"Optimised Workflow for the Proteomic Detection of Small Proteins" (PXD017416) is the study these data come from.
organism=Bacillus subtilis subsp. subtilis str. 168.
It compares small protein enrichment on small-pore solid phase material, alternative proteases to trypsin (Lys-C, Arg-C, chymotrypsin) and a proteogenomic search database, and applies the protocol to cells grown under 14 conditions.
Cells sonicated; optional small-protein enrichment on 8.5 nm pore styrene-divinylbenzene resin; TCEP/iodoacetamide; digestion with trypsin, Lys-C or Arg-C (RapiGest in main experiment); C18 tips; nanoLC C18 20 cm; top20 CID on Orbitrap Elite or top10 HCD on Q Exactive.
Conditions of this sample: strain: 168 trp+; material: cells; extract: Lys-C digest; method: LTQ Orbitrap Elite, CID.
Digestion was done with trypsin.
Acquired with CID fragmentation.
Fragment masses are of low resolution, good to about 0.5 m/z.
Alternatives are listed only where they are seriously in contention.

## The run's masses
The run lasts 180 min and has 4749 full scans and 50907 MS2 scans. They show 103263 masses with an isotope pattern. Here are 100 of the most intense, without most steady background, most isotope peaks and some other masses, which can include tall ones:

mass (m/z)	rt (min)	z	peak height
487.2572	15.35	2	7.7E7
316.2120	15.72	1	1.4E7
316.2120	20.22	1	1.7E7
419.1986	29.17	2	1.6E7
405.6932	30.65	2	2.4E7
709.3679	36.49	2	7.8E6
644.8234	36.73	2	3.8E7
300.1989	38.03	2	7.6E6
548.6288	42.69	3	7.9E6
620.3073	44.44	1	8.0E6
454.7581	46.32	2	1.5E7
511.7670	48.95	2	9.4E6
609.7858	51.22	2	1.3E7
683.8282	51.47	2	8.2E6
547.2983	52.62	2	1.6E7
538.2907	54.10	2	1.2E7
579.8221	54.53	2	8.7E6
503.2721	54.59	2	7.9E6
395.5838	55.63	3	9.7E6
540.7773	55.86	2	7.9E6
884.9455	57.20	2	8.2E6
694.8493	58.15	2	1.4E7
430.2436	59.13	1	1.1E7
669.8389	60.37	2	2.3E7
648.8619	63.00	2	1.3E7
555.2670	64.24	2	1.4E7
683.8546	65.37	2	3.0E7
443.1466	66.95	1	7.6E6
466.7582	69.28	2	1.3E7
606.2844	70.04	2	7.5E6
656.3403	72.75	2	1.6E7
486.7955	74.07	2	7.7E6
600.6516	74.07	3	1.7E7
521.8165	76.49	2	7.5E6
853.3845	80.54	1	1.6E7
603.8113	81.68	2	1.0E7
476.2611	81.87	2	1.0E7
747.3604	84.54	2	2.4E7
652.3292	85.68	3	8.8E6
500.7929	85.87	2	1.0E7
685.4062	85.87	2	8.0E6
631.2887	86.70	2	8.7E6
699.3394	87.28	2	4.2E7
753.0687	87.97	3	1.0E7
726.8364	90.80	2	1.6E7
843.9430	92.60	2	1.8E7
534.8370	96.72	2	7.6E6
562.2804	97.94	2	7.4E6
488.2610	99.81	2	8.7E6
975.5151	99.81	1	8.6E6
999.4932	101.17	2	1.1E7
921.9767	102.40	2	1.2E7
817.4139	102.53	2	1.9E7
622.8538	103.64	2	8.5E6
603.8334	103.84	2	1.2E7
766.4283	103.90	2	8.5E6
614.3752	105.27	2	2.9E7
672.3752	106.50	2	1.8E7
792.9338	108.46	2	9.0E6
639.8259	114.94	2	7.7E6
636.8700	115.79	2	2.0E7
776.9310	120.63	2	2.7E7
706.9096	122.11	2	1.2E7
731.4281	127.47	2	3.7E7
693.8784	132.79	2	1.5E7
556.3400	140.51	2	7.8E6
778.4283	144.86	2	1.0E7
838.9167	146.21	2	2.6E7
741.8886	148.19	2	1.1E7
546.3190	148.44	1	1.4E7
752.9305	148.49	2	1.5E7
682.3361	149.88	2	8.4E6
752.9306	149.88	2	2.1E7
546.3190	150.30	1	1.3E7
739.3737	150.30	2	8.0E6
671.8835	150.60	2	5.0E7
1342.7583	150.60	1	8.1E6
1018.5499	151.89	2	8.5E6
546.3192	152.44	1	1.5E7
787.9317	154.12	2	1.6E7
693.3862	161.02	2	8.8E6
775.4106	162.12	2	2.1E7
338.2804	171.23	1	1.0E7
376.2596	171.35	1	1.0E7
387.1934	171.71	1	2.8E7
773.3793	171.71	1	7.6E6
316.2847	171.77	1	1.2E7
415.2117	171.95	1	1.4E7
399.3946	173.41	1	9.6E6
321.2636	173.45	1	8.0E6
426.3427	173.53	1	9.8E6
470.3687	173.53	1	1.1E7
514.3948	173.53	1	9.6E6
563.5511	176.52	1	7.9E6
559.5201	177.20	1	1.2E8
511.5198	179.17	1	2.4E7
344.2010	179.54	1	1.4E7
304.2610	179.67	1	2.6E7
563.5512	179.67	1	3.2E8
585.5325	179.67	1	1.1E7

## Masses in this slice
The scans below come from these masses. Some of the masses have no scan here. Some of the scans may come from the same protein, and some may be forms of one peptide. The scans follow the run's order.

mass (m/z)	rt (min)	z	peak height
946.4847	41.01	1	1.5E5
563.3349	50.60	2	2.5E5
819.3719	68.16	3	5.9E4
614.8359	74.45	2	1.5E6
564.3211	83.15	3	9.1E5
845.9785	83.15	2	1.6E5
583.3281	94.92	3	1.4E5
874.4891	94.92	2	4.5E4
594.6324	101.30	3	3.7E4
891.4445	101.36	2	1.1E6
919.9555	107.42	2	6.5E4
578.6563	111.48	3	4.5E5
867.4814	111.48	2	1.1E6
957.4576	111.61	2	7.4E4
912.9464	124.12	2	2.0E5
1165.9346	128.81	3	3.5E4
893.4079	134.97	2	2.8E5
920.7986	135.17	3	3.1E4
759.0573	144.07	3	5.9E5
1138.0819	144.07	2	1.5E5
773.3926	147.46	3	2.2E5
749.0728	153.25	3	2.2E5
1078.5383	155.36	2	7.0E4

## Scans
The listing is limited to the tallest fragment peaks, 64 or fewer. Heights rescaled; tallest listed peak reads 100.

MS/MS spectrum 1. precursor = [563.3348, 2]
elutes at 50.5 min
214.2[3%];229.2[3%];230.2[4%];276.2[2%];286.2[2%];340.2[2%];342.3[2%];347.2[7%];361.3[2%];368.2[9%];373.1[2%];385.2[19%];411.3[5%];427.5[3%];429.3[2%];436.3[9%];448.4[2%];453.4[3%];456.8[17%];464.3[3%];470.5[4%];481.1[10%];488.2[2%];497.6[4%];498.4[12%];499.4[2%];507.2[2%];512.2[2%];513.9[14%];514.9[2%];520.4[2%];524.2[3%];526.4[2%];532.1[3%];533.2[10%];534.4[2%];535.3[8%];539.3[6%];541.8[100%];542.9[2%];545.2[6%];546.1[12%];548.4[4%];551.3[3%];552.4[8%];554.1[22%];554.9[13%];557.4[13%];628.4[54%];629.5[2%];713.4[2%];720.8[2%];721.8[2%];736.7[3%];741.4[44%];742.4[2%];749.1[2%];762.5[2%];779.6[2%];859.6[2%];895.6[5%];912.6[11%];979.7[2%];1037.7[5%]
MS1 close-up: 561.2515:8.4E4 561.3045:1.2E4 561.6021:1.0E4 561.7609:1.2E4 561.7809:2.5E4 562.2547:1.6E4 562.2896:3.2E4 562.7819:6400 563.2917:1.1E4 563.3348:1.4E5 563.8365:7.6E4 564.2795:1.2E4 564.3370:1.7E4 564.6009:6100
What each peak is:
- y_2 +EK, 276.2
- y_3 +A, 347.2
- y_5 +PI, 557.4
- y_6 +A, 628.4
- y_7 +L, 741.4
- y_8 +K[+43.0058], 912.6
- y_8^2, 456.8
- y_9^2 +N, 513.9
- b_2 +VN, 214.2
- b_3 +K[+43.0058], 385.2
- b_4 +L, 498.4
- b_7 +API, 779.6
- y_5-H2O, 539.3
- y_8-NH3, 895.6
- b_3-NH3, 368.2
- b_5-H2O, 551.3
- b_5-NH3, 552.4
- b_7-NH3, 762.5
- a_4, 470.5
- p-H2O^2, 554.1
- b_4 M+1, 499.4
- y_6 M+1, 629.5
- y_7 M+1, 742.4
Likeliest peptide: VNK[+43.0058]LAPIAEK
Est. probability: 90%
Source protein: Aldo-keto reductase IolS (iolS, P46336)

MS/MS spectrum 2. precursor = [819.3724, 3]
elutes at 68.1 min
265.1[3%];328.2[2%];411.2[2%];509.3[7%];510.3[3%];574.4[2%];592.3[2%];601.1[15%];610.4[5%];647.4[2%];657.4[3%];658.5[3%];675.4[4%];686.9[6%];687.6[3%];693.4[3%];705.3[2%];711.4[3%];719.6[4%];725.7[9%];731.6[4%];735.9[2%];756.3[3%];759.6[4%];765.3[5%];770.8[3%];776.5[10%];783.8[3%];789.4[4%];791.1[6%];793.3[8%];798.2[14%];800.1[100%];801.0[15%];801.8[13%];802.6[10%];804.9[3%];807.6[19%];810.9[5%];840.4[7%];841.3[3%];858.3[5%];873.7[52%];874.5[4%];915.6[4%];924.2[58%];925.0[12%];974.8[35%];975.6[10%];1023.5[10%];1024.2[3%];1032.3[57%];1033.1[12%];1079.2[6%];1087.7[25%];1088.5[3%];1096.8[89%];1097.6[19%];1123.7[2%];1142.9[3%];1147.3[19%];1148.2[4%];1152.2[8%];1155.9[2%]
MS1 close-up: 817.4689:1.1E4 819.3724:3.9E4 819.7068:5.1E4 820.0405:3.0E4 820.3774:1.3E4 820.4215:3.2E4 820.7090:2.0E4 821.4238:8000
What each peak is:
- y_9^2, 601.1
- y_11^2 +GD, 686.9
- y_13^2 +PE, 800.1
- y_14^2 +F, 873.7
- y_15^2 +T, 924.2
- y_16^2 +T, 974.8
- y_17^2 +D, 1032.3
- y_18^2 +E, 1096.8
- y_19^2 +T, 1147.3
- b_2 +YT, 265.1
- b_4 +ED, 509.3
- b_6 +TT, 711.4
- b_7 +F, 858.3
- b_6-H2O, 693.4
- b_7-H2O, 840.4
- y_8 or y_18-H2O^2, 1087.7
- b_4 M+1, 510.3
- b_7-H2O M+1, 841.3
Likeliest peptide: YTEDTTFPEGDLRNEQEHFK
Est. probability: 99%
Source protein: Aldo-keto reductase IolS (iolS, P46336)

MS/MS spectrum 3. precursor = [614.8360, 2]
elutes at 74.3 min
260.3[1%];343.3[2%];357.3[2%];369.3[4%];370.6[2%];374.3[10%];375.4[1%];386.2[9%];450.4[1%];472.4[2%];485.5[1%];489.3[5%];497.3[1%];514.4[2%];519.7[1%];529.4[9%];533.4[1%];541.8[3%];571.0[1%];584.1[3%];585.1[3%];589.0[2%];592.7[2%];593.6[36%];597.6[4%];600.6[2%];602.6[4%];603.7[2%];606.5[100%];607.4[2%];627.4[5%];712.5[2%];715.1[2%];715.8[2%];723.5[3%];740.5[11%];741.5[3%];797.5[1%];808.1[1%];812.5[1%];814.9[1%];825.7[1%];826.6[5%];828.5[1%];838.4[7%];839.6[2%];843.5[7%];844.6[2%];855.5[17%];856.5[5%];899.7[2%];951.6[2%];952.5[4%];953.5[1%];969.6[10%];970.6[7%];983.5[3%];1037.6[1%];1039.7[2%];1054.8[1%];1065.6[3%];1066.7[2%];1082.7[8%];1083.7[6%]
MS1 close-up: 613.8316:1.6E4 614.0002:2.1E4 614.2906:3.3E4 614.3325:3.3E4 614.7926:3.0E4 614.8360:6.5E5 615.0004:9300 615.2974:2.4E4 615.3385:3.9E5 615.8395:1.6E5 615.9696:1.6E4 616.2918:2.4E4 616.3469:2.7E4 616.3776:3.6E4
What each peak is:
- y_3 +NIK, 374.3
- y_4 +D, 489.3
- y_7 +QLI, 843.5
- b_3 +[+43.0058]-RAD, 386.2
- b_5 +QL, 627.4
- b_6 +I, 740.5
- b_7 +D, 855.5
- b_8 +N, 969.6
- b_9 +I, 1082.7
- y_3-NH3, 357.3
- y_7-NH3, 826.6
- b_3-NH3, 369.3
- b_6-NH3, 723.5
- b_7-NH3, 838.4
- b_8-NH3, 952.5
- b_9-NH3, 1065.6
- y_3 M+1, 375.4
- b_6 M+1, 741.5
- b_7-NH3 M+1, 839.6
- y_7 M+1, 844.6
- b_7 M+1, 856.5
- b_8-NH3 M+1, 953.5
- b_8 M+1, 970.6
- b_9-NH3 M+1, 1066.7
- b_9 M+1, 1083.7
Likeliest peptide: [+43.0058]-RADQLIDNIK
Est. probability: 80%
Also possible: another sequence or form [20%]
Source protein: Aldo-keto reductase IolS (iolS, P46336), if the peptide is right

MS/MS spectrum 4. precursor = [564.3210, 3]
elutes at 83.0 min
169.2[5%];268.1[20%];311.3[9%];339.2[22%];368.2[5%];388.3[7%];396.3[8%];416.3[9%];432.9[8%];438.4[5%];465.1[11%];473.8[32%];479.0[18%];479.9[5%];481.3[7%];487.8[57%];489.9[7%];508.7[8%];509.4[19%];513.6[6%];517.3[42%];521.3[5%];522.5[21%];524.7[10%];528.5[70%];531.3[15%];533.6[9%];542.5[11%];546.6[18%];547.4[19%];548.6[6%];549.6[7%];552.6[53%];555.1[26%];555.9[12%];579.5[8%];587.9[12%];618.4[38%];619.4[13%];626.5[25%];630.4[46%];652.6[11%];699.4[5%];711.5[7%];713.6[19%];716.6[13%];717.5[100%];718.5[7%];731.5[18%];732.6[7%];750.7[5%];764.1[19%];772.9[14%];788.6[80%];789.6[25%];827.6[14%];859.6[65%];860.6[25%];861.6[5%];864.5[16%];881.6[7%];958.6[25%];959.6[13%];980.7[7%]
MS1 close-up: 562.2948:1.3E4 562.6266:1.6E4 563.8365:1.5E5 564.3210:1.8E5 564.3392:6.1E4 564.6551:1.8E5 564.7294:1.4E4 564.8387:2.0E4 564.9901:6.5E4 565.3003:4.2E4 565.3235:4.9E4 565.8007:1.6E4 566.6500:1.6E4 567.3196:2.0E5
What each peak is:
- y_3 +QLK, 388.3
- y_4 +E, 517.3
- y_5 +L, 630.4
- y_6 +S, 717.5
- y_7 +F, 864.5
- y_7^2, 432.9
- y_8^2 +N, 489.9
- y_9^2 +S, 533.6
- y_13^2, 711.5
- b_6, 626.5
- b_7 +S, 713.6
- b_8 +N, 827.6
- b_9^2 +F, 487.8
- b_10^2 +S, 531.3
- b_11^2 +L, 587.9
- b_12^2 +E, 652.6
- b_13^2 +Q, 716.6
- b_14^2 +L, 772.9
- b_3-H2O, 339.2
- b_5-H2O, 509.4
- b_9-H2O^2, 479.0
- b_10-H2O^2, 522.5
- b_14-H2O^2, 764.1
- y_6 M+1, 718.5
Likeliest peptide: IRSIGVSNFSLEQLK
Est. probability: 99%
Source protein: Aldo-keto reductase IolS (iolS, P46336)

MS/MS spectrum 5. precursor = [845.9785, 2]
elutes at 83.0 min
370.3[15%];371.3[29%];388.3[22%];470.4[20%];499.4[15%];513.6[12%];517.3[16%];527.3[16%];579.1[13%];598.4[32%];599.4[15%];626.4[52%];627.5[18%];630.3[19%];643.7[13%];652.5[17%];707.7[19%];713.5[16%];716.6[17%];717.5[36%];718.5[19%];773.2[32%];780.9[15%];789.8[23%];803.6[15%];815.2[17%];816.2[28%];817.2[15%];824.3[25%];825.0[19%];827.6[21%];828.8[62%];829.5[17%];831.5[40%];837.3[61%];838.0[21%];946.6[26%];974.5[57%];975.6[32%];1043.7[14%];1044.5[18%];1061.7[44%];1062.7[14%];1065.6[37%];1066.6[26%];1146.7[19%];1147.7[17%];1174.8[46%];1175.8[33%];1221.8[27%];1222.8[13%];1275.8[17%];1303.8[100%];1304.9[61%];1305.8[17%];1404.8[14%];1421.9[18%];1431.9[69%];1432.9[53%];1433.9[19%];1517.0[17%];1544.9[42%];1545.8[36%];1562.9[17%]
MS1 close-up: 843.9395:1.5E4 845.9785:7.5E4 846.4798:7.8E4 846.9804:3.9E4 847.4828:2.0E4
Same neutral mass as scan 4, at another charge and at about the same time. Shared peaks include scan 4's b_7, b_8, b_12^2, b_13^2, b_14^2, y_3, y_4 and y_6.
What each peak is:
- y_3 +QLK, 388.3
- y_4 +E, 517.3
- y_6 +SL, 717.5
- y_9 +SNF, 1065.6
- y_11 +GV, 1221.8
- y_13 +SI, 1421.9
- y_14^2 +R, 789.8
- b_4, 470.4
- b_5 +G, 527.3
- b_6 +V, 626.4
- b_7 +S, 713.5
- b_8 +N, 827.6
- b_9 +F, 974.5
- b_10 +S, 1061.7
- b_11 +L, 1174.8
- b_12 +E, 1303.8
- b_12^2, 652.5
- b_13 +Q, 1431.9
- b_13^2, 716.6
- b_14 +L, 1544.9
- b_14^2, 773.2
- y_3-H2O, 370.3
- y_3-NH3, 371.3
- y_13-NH3, 1404.8
- b_10-H2O, 1043.7
- b_10-NH3, 1044.5
- a_9, 946.6
- a_12, 1275.8
- a_14, 1517.0
- a_5 or y_4-H2O, 499.4
- y_10-H2O or a_11, 1146.7
- p-H2O^2, 837.3
- b_6 M+1, 627.5
- y_6 M+1, 718.5
- b_9 M+1, 975.6
- b_10 M+1, 1062.7
- y_9 M+1, 1066.6
- b_11 M+1, 1175.8
- y_11 M+1, 1222.8
- b_12 M+1, 1304.9
- b_13 M+1, 1432.9
- b_14 M+1, 1545.8
Likeliest peptide: IRSIGVSNFSLEQLK
Est. probability: 99%
Source protein: Aldo-keto reductase IolS (iolS, P46336)

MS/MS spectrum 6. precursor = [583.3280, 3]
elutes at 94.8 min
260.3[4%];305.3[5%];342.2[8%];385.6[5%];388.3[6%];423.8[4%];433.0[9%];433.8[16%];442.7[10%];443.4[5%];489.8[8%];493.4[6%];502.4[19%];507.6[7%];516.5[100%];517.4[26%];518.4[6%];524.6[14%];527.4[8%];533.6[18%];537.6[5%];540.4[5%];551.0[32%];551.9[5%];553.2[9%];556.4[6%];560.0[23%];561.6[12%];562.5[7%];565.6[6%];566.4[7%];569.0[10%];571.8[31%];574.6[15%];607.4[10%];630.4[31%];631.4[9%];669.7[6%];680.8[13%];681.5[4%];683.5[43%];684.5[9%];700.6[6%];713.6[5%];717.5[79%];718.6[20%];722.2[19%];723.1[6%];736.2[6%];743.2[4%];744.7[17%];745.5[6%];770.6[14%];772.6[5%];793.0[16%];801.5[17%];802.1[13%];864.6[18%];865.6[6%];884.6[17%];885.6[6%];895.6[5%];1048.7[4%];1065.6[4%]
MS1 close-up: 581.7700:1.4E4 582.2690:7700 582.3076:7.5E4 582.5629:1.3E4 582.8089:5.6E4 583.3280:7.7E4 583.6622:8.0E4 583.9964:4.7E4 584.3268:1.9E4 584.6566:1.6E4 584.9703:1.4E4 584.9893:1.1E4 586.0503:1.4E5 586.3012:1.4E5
Compared with scan 5, the neutral mass is about 57.02 Da heavier. Shared peaks include that scan's y_3, y_4, y_6 and y_9. Shifted by that mass, divided by the ion's charge: scan 5's b_4 to 527.4, b_6 to 683.5, b_7 to 770.6, b_8 to 884.6, b_12^2 to 680.8.
What each peak is:
- y_2 +LK, 260.3
- y_3 +Q, 388.3
- y_4 +E, 517.4
- y_5 +L, 630.4
- y_6 +S, 717.5
- y_7 +F, 864.6
- y_7^2, 433.0
- y_8^2 +N, 489.8
- y_9 +S, 1065.6
- y_9^2, 533.6
- b_4, 527.4
- b_6 +GV, 683.5
- b_7 +S, 770.6
- b_8 +N, 884.6
- b_8^2, 442.7
- b_9^2 +F, 516.5
- b_10^2 +S, 560.0
- b_12^2 +LE, 680.8
- b_14^2 +QL, 801.5
- b_5-H2O, 566.4
- b_8-H2O^2, 433.8
- b_10-H2O^2, 551.0
- b_11-H2O^2, 607.4
- a_5, 556.4
- y_4 M+1, 518.4
- y_5 M+1, 631.4
- b_6 M+1, 684.5
- y_6 M+1, 718.6
- y_7 M+1, 865.6
- b_8 M+1, 885.6
Likeliest peptide: [+57.0215]-IRSIGVSNFSLEQLK
Est. probability: 65%
Also possible: another sequence or form [35%]
Source protein: Aldo-keto reductase IolS (iolS, P46336), if the peptide is right

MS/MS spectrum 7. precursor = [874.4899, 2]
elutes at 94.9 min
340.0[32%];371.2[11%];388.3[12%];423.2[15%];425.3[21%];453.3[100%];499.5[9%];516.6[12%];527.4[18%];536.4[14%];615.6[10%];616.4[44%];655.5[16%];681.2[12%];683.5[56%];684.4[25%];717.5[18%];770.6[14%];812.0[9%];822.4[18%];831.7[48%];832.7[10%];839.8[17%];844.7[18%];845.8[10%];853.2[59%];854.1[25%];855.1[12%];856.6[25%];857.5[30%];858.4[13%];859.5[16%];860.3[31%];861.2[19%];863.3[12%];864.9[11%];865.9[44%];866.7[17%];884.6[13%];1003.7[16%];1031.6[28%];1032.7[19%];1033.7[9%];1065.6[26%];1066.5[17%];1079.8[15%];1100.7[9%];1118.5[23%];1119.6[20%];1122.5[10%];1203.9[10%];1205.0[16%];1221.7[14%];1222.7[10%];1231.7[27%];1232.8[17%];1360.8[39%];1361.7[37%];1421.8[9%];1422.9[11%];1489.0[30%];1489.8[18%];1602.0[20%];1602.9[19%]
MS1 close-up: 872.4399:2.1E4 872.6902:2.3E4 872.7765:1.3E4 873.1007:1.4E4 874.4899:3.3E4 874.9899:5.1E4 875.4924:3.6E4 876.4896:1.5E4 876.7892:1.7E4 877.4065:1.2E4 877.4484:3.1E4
Compared with scan 5, this peptide measures about 57.02 Da heavier. The peaks in common include scan 5's y_3, y_6, y_9, y_11 and y_13. Moved by the same mass: that scan's b_4 to 527.4, b_6 to 683.5, b_7 to 770.6, b_8 to 884.6, b_9 to 1031.6.
What each peak is:
- y_3 +QLK, 388.3
- y_6 +SLE, 717.5
- y_9 +SNF, 1065.6
- y_11 +GV, 1221.7
- y_13 +SI, 1421.8
- b_4, 527.4
- b_6 +GV, 683.5
- b_7 +S, 770.6
- b_8 +N, 884.6
- b_9 +F, 1031.6
- b_11 +SL, 1231.7
- b_11^2, 616.4
- b_12 +E, 1360.8
- b_13 +Q, 1489.0
- b_14 +L, 1602.0
- b_10-H2O, 1100.7
- a_6, 655.5
- a_9, 1003.7
- p-H2O^2, 865.9
- b_6 M+1, 684.4
- b_9 M+1, 1032.7
- y_9 M+1, 1066.5
- y_11 M+1, 1222.7
- b_11 M+1, 1232.8
- b_12 M+1, 1361.7
- b_13 M+1, 1489.8
- b_14 M+1, 1602.9
Likeliest peptide: [+57.0215]-IRSIGVSNFSLEQLK
Est. probability: 65%
Also possible: another sequence or form [35%]
Source protein: Aldo-keto reductase IolS (iolS, P46336), if the peptide is right

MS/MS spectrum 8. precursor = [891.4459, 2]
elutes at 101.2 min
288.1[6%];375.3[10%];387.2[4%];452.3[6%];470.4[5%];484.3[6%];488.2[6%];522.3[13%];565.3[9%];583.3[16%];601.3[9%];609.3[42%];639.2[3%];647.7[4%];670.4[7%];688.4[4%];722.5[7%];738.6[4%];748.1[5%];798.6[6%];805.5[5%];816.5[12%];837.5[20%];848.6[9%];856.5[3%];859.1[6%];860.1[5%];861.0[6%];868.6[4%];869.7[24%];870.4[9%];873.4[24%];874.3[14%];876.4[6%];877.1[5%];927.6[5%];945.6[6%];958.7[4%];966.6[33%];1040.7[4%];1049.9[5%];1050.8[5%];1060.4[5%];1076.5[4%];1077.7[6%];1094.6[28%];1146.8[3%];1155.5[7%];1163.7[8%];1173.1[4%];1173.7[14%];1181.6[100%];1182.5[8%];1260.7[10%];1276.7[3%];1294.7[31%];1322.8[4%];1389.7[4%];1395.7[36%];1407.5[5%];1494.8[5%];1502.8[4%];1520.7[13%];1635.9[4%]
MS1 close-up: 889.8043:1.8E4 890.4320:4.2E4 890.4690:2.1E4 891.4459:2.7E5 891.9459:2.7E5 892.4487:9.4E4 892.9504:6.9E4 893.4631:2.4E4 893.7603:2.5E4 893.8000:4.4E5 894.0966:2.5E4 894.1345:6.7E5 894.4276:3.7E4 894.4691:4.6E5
What each peak is:
- y_3 +IDK, 375.3
- y_4 +F, 522.3
- y_5 +S, 609.3
- y_6 +I, 722.5
- y_7 +D, 837.5
- y_8 +E, 966.6
- y_9 +Q, 1094.6
- y_10 +S, 1181.6
- y_11 +L, 1294.7
- y_12 +T, 1395.7
- y_13 +V, 1494.8
- y_13^2, 748.1
- y_14^2 +D, 805.5
- b_3 +TAD, 288.1
- b_4 +V, 387.2
- b_5 +T, 488.2
- b_6 +L, 601.3
- b_7 +S, 688.4
- b_8 +Q, 816.5
- b_9 +E, 945.6
- b_10 +D, 1060.4
- b_11 +I, 1173.7
- b_12 +S, 1260.7
- b_14 +FI, 1520.7
- b_15 +D, 1635.9
- y_9-H2O, 1076.5
- y_9-NH3, 1077.7
- y_10-H2O, 1163.7
- y_11-H2O, 1276.7
- b_5-H2O, 470.4
- b_6-H2O, 583.3
- b_7-H2O, 670.4
- b_8-H2O, 798.6
- b_9-H2O, 927.6
- b_13-H2O, 1389.7
- b_14-H2O, 1502.8
- y_10 M+1, 1182.5
Likeliest peptide: TADVTLSQEDISFIDK
Est. probability: 99%
Source protein: Aldo-keto reductase IolS (iolS, P46336)

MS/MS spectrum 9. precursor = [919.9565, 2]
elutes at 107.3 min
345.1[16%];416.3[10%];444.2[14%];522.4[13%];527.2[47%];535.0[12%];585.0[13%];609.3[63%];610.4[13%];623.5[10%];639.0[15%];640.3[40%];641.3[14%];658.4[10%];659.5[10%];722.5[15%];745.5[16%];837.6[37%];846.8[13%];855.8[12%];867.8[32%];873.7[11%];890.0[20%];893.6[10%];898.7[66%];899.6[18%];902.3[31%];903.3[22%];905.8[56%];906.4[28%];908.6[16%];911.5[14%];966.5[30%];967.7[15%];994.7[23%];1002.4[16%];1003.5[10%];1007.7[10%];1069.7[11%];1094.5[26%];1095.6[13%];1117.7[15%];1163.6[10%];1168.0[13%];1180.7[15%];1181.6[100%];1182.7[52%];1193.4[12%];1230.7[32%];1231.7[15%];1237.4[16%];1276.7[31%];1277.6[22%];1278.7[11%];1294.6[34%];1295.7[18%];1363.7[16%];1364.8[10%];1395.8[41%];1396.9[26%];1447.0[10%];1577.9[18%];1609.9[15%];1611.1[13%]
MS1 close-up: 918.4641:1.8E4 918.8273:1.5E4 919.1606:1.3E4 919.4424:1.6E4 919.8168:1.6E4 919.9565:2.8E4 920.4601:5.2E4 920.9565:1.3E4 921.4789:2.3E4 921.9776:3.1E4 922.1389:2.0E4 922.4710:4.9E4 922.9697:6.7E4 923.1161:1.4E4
Against scan 8, this peptide measures about 57.02 Da heavier. The peaks in common include scan 8's y_5, y_6, y_7, y_8, y_9, y_10, y_11 and y_12. Shifted by that mass: that scan's b_3 to 345.1, b_4 to 444.2, b_6 to 658.4, b_7 to 745.5, b_9 to 1002.4.
What each peak is:
- y_4, 522.4
- y_5 +S, 609.3
- y_6 +I, 722.5
- y_7 +D, 837.6
- y_8 +E, 966.5
- y_9 +Q, 1094.5
- y_10 +S, 1181.6
- y_11 +L, 1294.6
- y_12 +T, 1395.8
- y_14 +DV, 1609.9
- b_3 +[+57.0215]-TAD, 345.1
- b_4 +V, 444.2
- b_6 +TL, 658.4
- b_7 +S, 745.5
- b_9 +QE, 1002.4
- b_10 +D, 1117.7
- b_11 +I, 1230.7
- b_14 +SFI, 1577.9
- y_10-H2O, 1163.6
- b_5-H2O, 527.2
- b_6-H2O, 640.3
- a_4, 416.3
- y_5 M+1, 610.4
- b_6-H2O M+1, 641.3
- y_8 M+1, 967.7
- b_9 M+1, 1003.5
- y_9 M+1, 1095.6
- y_10 M+1, 1182.7
- b_11 M+1, 1231.7
- y_11 M+1, 1295.7
- y_12 M+1, 1396.9
- y_14 M+1, 1611.1
Likeliest peptide: [+57.0215]-TADVTLSQEDISFIDK
Est. probability: 70%
Also possible: another sequence or form [30%]
Source protein: Aldo-keto reductase IolS (iolS, P46336), if the peptide is right

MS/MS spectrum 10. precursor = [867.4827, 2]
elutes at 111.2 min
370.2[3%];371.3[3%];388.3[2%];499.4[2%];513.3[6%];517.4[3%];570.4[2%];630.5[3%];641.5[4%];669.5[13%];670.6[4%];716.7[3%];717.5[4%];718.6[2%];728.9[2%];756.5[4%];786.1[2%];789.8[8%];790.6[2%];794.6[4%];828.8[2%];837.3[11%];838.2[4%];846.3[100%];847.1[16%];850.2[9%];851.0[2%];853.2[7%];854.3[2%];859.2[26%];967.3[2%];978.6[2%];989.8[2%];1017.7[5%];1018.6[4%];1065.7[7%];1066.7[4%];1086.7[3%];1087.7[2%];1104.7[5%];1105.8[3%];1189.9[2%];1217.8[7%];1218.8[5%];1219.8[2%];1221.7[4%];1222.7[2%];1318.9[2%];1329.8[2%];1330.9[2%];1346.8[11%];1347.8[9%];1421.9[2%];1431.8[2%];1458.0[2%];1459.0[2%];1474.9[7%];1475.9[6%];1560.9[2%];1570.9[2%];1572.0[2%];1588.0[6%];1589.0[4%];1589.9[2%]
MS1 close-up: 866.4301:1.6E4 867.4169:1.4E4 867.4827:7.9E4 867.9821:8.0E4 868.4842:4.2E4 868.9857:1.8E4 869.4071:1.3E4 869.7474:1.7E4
Compared with scan 5, this peptide measures about 43.01 Da heavier. Recurring here: that scan's y_3, y_4, y_6, y_9, y_11 and y_13. Shifted by that mass: that scan's b_4 to 513.3, b_5 to 570.4, b_6 to 669.5, b_7 to 756.5, b_9 to 1017.7.
What each peak is:
- y_3 +QLK, 388.3
- y_4 +E, 517.4
- y_5 +L, 630.5
- y_6 +S, 717.5
- y_8 +NF, 978.6
- y_9 +S, 1065.7
- y_11 +GV, 1221.7
- y_13 +SI, 1421.9
- b_4, 513.3
- b_5 +G, 570.4
- b_6 +V, 669.5
- b_7 +S, 756.5
- b_9 +NF, 1017.7
- b_10 +S, 1104.7
- b_11 +L, 1217.8
- b_12 +E, 1346.8
- b_13 +Q, 1474.9
- b_14 +L, 1588.0
- y_3-NH3, 371.3
- y_4-H2O, 499.4
- y_14-NH3, 1560.9
- b_10-H2O, 1086.7
- b_12-NH3, 1329.8
- b_13-NH3, 1458.0
- b_14-NH3, 1570.9
- a_6, 641.5
- a_9, 989.8
- a_11, 1189.9
- a_12, 1318.9
- b_6 M+1, 670.6
- y_6 M+1, 718.6
- b_9 M+1, 1018.6
- y_9 M+1, 1066.7
- b_10 M+1, 1105.8
- b_11 M+1, 1218.8
- y_11 M+1, 1222.7
- b_12-NH3 M+1, 1330.9
- b_12 M+1, 1347.8
- b_13-NH3 M+1, 1459.0
- b_13 M+1, 1475.9
- b_14-NH3 M+1, 1572.0
- b_14 M+1, 1589.0
Likeliest peptide: [+43.0058]-IRSIGVSNFSLEQLK
Est. probability: 90%
Source protein: Aldo-keto reductase IolS (iolS, P46336)

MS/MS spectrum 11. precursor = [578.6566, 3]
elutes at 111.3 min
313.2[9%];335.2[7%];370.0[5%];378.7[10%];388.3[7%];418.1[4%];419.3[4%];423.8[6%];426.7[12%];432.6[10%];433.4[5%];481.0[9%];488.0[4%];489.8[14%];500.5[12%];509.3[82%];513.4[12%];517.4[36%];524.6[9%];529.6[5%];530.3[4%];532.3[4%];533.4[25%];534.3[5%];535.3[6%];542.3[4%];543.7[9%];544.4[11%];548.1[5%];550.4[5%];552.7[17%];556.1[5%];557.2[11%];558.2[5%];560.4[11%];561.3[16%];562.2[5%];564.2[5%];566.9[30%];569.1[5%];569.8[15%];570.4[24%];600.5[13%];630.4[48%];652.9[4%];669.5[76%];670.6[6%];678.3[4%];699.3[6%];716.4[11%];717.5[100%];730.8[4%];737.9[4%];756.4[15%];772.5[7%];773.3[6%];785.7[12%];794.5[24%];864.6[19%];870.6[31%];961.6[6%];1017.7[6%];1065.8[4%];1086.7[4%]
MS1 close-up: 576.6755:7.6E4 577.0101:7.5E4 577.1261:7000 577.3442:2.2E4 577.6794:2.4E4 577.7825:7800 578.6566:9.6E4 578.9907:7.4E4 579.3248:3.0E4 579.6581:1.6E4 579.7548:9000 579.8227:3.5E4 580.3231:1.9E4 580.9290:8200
Same neutral mass as scan 10, at another charge and at about the same time. The peaks in common include scan 10's b_6, b_7, b_9, y_3, y_4, y_5, y_6 and y_9.
What each peak is:
- y_3 +QLK, 388.3
- y_4 +E, 517.4
- y_5 +L, 630.4
- y_6 +S, 717.5
- y_7 +F, 864.6
- y_7^2, 432.6
- y_8^2 +N, 489.8
- y_9 +S, 1065.8
- y_9^2, 533.4
- b_2 +[+43.0058]-IR, 313.2
- b_4 +SI, 513.4
- b_5 +G, 570.4
- b_6 +V, 669.5
- b_6^2, 335.2
- b_7 +S, 756.4
- b_7^2, 378.7
- b_8 +N, 870.6
- b_9 +F, 1017.7
- b_9^2, 509.3
- b_10^2 +S, 552.7
- b_13^2 +LEQ, 737.9
- b_14^2 +L, 794.5
- y_8-NH3, 961.6
- y_8-H2O^2, 481.0
- b_11-H2O^2, 600.5
- b_14-H2O^2, 785.7
- b_6 M+1, 670.6
Likeliest peptide: [+43.0058]-IRSIGVSNFSLEQLK
Est. probability: 80%
Also possible: another sequence or form [20%]
Source protein: Aldo-keto reductase IolS (iolS, P46336), if the peptide is right

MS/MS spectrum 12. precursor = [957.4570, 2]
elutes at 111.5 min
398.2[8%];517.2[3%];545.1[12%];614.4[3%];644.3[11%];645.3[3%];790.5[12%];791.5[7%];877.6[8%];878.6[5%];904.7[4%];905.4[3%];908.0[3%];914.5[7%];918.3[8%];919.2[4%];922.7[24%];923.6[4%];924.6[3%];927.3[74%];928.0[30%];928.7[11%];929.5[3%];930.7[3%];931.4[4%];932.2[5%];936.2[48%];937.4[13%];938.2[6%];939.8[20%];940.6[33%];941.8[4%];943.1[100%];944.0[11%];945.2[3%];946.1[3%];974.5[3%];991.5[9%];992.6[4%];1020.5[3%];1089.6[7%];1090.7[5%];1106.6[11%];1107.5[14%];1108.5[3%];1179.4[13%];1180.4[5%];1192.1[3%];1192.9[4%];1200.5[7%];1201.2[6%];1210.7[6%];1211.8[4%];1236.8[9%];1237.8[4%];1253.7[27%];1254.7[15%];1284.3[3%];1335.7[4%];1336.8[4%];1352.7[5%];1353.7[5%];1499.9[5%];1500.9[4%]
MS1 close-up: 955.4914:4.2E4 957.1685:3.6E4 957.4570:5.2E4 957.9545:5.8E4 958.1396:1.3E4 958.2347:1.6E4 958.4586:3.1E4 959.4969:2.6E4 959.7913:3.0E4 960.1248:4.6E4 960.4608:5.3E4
What each peak is:
- y_6, 790.5
- y_7 +S, 877.6
- y_8 +N, 991.5
- y_9 +D, 1106.6
- y_10 +F, 1253.7
- y_11 +V, 1352.7
- y_12 +F, 1499.9
- y_8-NH3, 974.5
- y_9-NH3, 1089.6
- y_11-NH3, 1335.7
- b_4-NH3, 398.2
- b_6-NH3, 644.3
- b_9-NH3, 1020.5
- b_10-NH3, 1107.5
- b_5-NH3 or y_9-H2O^2, 545.1
- b_6-NH3 M+1, 645.3
- y_7 M+1, 878.6
- y_8 M+1, 992.6
- y_9-NH3 M+1, 1090.7
- b_10-NH3 M+1, 1108.5
- y_10 M+1, 1254.7
- y_11-NH3 M+1, 1336.8
- y_12 M+1, 1500.9
Likeliest peptide: QGNDFVFDNSPDFLK[+43.0058]K
Est. probability: 65%
Also possible: QGNDFVFDNSPDFLKK[+43.0058] [20%]; another sequence or form [15%]
Source protein: Aldo-keto reductase IolS (iolS, P46336)

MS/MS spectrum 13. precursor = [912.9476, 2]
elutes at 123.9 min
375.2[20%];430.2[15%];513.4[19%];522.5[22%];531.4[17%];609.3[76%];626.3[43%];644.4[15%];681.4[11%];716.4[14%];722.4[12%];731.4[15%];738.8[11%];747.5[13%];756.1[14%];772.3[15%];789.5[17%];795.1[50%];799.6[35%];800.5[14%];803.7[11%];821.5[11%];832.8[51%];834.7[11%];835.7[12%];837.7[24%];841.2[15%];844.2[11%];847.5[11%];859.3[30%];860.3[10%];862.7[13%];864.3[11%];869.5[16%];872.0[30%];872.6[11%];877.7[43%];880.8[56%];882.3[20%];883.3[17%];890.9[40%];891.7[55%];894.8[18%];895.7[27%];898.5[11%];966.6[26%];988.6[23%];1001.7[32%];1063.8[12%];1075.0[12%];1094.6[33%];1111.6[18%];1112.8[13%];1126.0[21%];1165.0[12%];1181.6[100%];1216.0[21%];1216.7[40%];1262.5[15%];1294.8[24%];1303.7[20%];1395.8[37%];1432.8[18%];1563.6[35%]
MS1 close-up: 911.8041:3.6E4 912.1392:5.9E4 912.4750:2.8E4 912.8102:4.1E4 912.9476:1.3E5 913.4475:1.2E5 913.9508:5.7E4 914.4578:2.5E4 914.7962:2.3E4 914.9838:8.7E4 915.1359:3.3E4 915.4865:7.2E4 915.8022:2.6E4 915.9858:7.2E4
Against scan 8, this peptide measures about 43.00 Da heavier. Shared peaks include that scan's y_5, y_6, y_7, y_8, y_9, y_10, y_11 and y_12. Moved by the same mass: scan 8's b_4 to 430.2, b_5 to 531.4, b_6 to 644.4, b_7 to 731.4, b_8 to 859.3.
What each peak is:
- y_3 +IDK, 375.2
- y_4 +F, 522.5
- y_5 +S, 609.3
- y_6 +I, 722.4
- y_7 +D, 837.7
- y_8 +E, 966.6
- y_9 +Q, 1094.6
- y_10 +S, 1181.6
- y_11 +L, 1294.8
- y_12 +T, 1395.8
- y_15^2 +ADV, 841.2
- b_4, 430.2
- b_5 +T, 531.4
- b_6 +L, 644.4
- b_7 +S, 731.4
- b_8 +Q, 859.3
- b_9 +E, 988.6
- b_11 +DI, 1216.7
- b_12 +S, 1303.7
- b_14 +FI, 1563.6
- b_5-H2O, 513.4
- b_6-H2O, 626.3
- b_13-H2O, 1432.8
- b_8 M+1, 860.3
Likeliest peptide: [+43.0058]-TADVTLSQEDISFIDK
Est. probability: 80%
Also possible: another sequence or form [20%]
Source protein: Aldo-keto reductase IolS (iolS, P46336), if the peptide is right

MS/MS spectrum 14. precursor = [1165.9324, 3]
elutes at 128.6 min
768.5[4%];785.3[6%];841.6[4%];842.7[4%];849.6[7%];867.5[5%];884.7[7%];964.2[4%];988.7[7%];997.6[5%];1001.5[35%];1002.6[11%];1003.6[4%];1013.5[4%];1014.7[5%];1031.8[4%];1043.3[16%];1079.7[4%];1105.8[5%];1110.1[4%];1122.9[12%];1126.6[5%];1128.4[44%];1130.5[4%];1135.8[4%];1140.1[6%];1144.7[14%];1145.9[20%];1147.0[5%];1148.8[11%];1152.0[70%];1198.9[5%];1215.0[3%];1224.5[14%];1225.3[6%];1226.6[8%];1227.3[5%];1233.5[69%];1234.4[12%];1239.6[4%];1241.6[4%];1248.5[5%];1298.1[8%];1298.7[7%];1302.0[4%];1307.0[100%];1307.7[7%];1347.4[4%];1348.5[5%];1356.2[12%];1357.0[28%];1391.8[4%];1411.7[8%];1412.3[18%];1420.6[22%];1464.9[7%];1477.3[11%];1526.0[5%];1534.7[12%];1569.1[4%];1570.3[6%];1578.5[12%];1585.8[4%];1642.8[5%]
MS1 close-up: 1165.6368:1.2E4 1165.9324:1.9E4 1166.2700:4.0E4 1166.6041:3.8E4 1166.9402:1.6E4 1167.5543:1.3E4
What each peak is:
- y_9, 1001.5
- y_12 +NLY, 1391.8
- y_14 +GH, 1585.8
- y_15 +G, 1642.8
- y_20^2, 1043.3
- y_24^2, 1233.5
- y_25^2 +F, 1307.0
- y_26^2 +V, 1356.2
- y_27^2 +Q, 1420.6
- y_29^2 +DL, 1534.7
- b_11, 1241.6
- b_12 +G, 1298.7
- b_13 +L, 1411.7
- b_22^2, 1110.1
- b_8-NH3, 867.5
- b_9-H2O, 1013.5
- y_22^2 or b_10, 1128.4
- y_9 M+1, 1002.6
Likeliest peptide: [+43.0058]-LGKSDLQVFPIGLGTNAVGGHNLYPNLNEETGK
Est. probability: 80%
Also possible: LGK[+43.0058]SDLQVFPIGLGTNAVGGHNLYPNLNEETGK [5%]; another sequence or form [15%]
Source protein: Aldo-keto reductase IolS (iolS, P46336)

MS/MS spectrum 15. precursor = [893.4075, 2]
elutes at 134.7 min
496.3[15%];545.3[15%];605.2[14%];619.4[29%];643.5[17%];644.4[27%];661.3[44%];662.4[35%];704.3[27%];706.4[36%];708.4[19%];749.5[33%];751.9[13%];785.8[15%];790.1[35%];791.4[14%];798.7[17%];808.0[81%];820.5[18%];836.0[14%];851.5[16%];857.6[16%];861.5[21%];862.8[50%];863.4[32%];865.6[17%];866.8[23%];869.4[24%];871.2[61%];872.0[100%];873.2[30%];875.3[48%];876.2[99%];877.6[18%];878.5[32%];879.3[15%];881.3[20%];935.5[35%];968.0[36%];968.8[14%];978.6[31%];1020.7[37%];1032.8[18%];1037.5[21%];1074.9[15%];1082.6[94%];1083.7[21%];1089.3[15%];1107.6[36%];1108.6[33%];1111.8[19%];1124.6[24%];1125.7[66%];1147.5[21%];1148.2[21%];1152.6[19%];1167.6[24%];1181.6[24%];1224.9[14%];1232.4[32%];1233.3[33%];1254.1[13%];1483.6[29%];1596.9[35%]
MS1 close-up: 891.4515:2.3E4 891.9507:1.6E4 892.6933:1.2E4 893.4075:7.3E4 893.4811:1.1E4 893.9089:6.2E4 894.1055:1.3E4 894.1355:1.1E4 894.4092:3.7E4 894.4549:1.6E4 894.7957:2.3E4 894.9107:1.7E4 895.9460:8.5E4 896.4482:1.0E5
What each peak is: no ion series assigned
Likeliest peptide: unidentified

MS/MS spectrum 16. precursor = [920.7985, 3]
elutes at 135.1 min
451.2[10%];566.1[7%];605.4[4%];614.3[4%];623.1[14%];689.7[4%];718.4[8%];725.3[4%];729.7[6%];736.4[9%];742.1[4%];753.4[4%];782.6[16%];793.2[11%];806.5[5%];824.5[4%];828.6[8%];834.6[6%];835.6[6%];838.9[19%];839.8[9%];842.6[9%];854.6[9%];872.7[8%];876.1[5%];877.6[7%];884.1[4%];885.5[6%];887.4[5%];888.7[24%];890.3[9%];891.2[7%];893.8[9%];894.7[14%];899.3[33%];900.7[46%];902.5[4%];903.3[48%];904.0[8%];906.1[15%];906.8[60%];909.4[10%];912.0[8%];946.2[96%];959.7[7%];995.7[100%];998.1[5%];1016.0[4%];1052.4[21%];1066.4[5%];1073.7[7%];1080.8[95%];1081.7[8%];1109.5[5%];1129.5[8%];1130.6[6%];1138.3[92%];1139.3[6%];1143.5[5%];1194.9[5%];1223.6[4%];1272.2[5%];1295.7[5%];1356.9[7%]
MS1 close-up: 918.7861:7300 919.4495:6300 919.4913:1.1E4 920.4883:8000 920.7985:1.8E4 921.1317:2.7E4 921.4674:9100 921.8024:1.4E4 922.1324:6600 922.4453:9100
What each peak is:
- y_12^2, 718.4
- y_13^2 +Q, 782.6
- y_14^2 +L, 838.9
- y_15^2 +V, 888.7
- y_16^2 +D, 946.2
- y_17^2 +V, 995.7
- y_18^2 +L, 1052.4
- y_19^2 +G, 1080.8
- y_20^2 +D, 1138.3
- y_21^2 +K[+43.0058], 1223.6
- b_16^2, 894.7
- y_5-H2O, 614.3
Likeliest peptide: EANK[+43.0058]DGLVDVLQGEYNLLNREAEK
Est. probability: 65%
Also possible: [+43.0058]-EANKDGLVDVLQGEYNLLNREAEK [20%]; another sequence or form [15%]
Source protein: Aldo-keto reductase IolS (iolS, P46336)

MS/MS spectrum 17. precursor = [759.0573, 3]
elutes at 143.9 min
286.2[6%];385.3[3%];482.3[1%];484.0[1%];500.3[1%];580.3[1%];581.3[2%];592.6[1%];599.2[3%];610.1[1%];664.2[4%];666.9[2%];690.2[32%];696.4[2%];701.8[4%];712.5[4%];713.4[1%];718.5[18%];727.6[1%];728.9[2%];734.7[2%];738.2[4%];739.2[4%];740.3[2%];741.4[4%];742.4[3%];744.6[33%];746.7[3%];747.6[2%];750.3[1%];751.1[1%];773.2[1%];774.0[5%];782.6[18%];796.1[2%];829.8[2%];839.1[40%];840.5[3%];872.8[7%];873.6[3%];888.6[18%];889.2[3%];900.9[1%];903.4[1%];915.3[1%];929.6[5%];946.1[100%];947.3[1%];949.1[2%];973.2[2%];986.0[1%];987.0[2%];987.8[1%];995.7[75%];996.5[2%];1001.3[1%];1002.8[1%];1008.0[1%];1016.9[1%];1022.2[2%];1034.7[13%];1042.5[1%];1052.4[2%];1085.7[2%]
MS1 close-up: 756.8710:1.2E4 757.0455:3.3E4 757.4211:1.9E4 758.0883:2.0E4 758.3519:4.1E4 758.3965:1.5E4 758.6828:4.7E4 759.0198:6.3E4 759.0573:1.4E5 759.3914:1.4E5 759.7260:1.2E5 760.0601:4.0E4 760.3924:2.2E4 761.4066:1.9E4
What each peak is:
- y_11^2, 690.2
- y_12^2 +G, 718.5
- y_13^2 +Q, 782.6
- y_14^2 +L, 839.1
- y_15^2 +V, 888.6
- y_16^2 +D, 946.1
- y_17^2 +V, 995.7
- y_18^2 +L, 1052.4
- b_3 +DGL, 286.2
- b_4 +V, 385.3
- b_6 +DV, 599.2
- b_7 +L, 712.5
- b_8 +Q, 840.5
- b_6-H2O, 581.3
- b_7 M+1, 713.4
Likeliest peptide: DGLVDVLQGEYNLLNREAEK
Est. probability: 99%
Source protein: Aldo-keto reductase IolS (iolS, P46336)

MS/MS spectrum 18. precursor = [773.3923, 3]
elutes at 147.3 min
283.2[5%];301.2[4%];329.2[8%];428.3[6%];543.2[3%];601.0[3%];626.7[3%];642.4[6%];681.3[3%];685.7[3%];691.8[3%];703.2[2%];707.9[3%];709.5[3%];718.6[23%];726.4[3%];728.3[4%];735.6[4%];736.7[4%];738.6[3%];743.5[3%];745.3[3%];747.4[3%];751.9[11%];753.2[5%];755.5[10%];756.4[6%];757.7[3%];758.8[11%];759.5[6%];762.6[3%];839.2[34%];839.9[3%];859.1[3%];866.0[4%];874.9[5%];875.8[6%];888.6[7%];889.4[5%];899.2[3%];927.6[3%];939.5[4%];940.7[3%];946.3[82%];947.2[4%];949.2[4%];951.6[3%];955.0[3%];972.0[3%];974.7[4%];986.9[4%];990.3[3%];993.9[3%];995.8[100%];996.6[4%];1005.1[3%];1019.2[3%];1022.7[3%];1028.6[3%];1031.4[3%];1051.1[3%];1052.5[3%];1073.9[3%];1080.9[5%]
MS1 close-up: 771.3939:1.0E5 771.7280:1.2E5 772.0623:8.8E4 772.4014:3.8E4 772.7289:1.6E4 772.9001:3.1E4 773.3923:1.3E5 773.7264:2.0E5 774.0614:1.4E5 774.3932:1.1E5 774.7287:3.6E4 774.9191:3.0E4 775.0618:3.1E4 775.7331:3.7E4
Compared with scan 17, the neutral mass is about 43.00 Da heavier. Shared peaks include scan 17's y_12^2, y_14^2, y_15^2, y_16^2 and y_17^2. Moved by the same mass: scan 17's b_4 to 428.3, b_6 to 642.4, b_7 to 755.5.
What each peak is:
- y_12^2, 718.6
- y_14^2 +LQ, 839.2
- y_15^2 +V, 888.6
- y_16^2 +D, 946.3
- y_17^2 +V, 995.8
- b_4, 428.3
- b_5 +D, 543.2
- b_6 +V, 642.4
- b_7 +L, 755.5
- a_3, 301.2
- b_7 M+1, 756.4
Likeliest peptide: [+43.0058]-DGLVDVLQGEYNLLNREAEK
Est. probability: 85%
Also possible: another sequence or form [15%]
Source protein: Aldo-keto reductase IolS (iolS, P46336)

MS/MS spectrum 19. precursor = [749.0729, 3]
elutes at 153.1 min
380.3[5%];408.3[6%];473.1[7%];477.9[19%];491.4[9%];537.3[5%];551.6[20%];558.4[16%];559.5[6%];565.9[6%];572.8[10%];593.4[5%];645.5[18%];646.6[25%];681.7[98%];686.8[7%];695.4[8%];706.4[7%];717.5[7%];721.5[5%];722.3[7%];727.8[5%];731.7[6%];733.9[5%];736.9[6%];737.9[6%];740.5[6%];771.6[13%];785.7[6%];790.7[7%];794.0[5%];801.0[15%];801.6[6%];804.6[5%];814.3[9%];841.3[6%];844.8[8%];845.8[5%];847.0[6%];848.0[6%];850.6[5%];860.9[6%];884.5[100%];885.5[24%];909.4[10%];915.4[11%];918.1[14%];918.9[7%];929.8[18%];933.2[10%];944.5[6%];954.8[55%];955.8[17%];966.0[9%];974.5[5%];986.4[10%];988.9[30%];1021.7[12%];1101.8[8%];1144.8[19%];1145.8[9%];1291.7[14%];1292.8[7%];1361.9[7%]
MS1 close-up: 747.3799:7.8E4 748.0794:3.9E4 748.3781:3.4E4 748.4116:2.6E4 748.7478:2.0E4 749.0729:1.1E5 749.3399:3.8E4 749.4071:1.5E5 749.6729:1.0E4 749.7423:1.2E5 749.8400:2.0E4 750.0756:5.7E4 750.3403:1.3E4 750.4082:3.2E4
What each peak is:
- y_6, 558.4
- y_7 +S, 645.5
- y_10 +PLV, 954.8
- y_10^2, 477.9
- y_11 +F, 1101.8
- y_11^2, 551.6
- y_13 +PY, 1361.9
- y_13^2, 681.7
- b_4, 537.3
- b_6 +SF, 771.6
- b_7 +I, 884.5
- b_8^2 +P, 491.4
- b_9 +Y, 1144.8
- b_9^2, 572.8
- b_10 +F, 1291.7
- b_10^2, 646.6
- b_13^2 +PLV, 801.0
- b_16^2 +SGL, 929.8
- b_17^2 +L, 986.4
- b_18^2 +A, 1021.7
- y_6 M+1, 559.5
- b_7 M+1, 885.5
- y_10 M+1, 955.8
- b_9 M+1, 1145.8
- b_10 M+1, 1292.8
Likeliest peptide: [+43.0058]-EHNISFIPYFPLVSGLLAGK
Est. probability: 75%
Also possible: another sequence or form [25%]
Source protein: Aldo-keto reductase IolS (iolS, P46336), if the peptide is right

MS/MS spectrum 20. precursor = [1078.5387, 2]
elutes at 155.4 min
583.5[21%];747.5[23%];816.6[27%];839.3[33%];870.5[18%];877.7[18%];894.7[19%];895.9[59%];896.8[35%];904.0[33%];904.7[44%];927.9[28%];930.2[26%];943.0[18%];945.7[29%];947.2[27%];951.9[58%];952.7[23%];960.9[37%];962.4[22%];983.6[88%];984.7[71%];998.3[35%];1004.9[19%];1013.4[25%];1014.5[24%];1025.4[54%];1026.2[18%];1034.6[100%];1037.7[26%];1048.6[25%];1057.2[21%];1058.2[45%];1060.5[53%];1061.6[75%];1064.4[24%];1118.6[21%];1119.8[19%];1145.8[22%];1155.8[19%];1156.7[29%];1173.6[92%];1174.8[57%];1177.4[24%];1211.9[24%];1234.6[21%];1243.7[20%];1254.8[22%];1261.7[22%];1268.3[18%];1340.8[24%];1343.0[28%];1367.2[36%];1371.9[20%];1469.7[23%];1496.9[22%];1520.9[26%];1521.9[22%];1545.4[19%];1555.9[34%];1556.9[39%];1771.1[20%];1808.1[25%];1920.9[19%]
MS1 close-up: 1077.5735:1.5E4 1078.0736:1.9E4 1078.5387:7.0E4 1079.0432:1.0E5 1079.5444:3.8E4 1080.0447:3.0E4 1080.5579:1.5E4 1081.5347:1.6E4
Against scan 8, the neutral mass is about 374.19 Da heavier. The peaks in common include that scan's b_8, b_9, b_10, b_11 and b_14. Moved by the same mass: that scan's y_5 to 983.6 (y_8 here), y_7 to 1211.9 (y_10 here), y_8 to 1340.8 (y_11 here), y_10 to 1555.9 (y_13 here).
What each peak is:
- y_8, 983.6
- y_10 +DI, 1211.9
- y_11 +E, 1340.8
- y_13 +SQ, 1555.9
- b_8, 816.6
- b_9 +E, 945.7
- b_10 +D, 1060.5
- b_11 +I, 1173.6
- b_14 +SFI, 1520.9
- b_16^2 +DK[+43.0058], 904.0
- b_17^2 +L, 960.9
- b_6-H2O, 583.5
- b_11-NH3, 1156.7
- b_12-NH3, 1243.7
- y_8 M+1, 984.7
- b_11 M+1, 1174.8
- b_14 M+1, 1521.9
- y_13 M+1, 1556.9
Likeliest peptide: TADVTLSQEDISFIDK[+43.0058]LFA
Est. probability: 85%
Also possible: another sequence or form [15%]
Source protein: Aldo-keto reductase IolS (iolS, P46336)

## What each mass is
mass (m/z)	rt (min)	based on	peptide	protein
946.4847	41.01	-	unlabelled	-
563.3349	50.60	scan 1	VNK[+43.0058]LAPIAEK	iolS
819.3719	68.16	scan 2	YTEDTTFPEGDLRNEQEHFK	iolS
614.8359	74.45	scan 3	[+43.0058]-RADQLIDNIK (uncertain)	iolS, if the peptide is right
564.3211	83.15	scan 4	IRSIGVSNFSLEQLK	iolS
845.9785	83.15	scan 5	IRSIGVSNFSLEQLK	iolS
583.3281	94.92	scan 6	[+57.0215]-IRSIGVSNFSLEQLK (uncertain)	iolS, if the peptide is right
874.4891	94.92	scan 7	[+57.0215]-IRSIGVSNFSLEQLK (uncertain)	iolS, if the peptide is right
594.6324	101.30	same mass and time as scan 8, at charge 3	TADVTLSQEDISFIDK	iolS
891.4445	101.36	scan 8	TADVTLSQEDISFIDK	iolS
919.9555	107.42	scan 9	[+57.0215]-TADVTLSQEDISFIDK (uncertain)	iolS, if the peptide is right
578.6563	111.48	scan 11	[+43.0058]-IRSIGVSNFSLEQLK (uncertain)	iolS, if the peptide is right
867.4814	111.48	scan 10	[+43.0058]-IRSIGVSNFSLEQLK	iolS
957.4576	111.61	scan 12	QGNDFVFDNSPDFLK[+43.0058]K (site uncertain)	iolS
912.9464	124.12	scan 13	[+43.0058]-TADVTLSQEDISFIDK (uncertain)	iolS, if the peptide is right
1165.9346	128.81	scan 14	[+43.0058]-LGKSDLQVFPIGLGTNAVGGHNLYPNLNEETGK (site uncertain)	iolS
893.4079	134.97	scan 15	unlabelled	-
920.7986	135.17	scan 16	EANK[+43.0058]DGLVDVLQGEYNLLNREAEK (site uncertain)	iolS
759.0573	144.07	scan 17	DGLVDVLQGEYNLLNREAEK	iolS
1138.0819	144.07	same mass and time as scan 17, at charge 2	DGLVDVLQGEYNLLNREAEK	iolS
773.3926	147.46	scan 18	[+43.0058]-DGLVDVLQGEYNLLNREAEK	iolS
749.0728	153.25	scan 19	[+43.0058]-EHNISFIPYFPLVSGLLAGK (uncertain)	iolS, if the peptide is right
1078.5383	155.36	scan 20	TADVTLSQEDISFIDK[+43.0058]LFA	iolS

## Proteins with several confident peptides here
- Scans 1, 2, 4, 5, 8, 10, 12, 14, 16, 17, 18 and 20: 9 peptides of Aldo-keto reductase IolS (iolS, P46336). These scans cover residues 6-38, 90-105, 149-187, 215-234, 245-254 and 292-310 of its 310 residues. Scans 3, 6, 7, 9, 11, 13 and 19 may belong here too.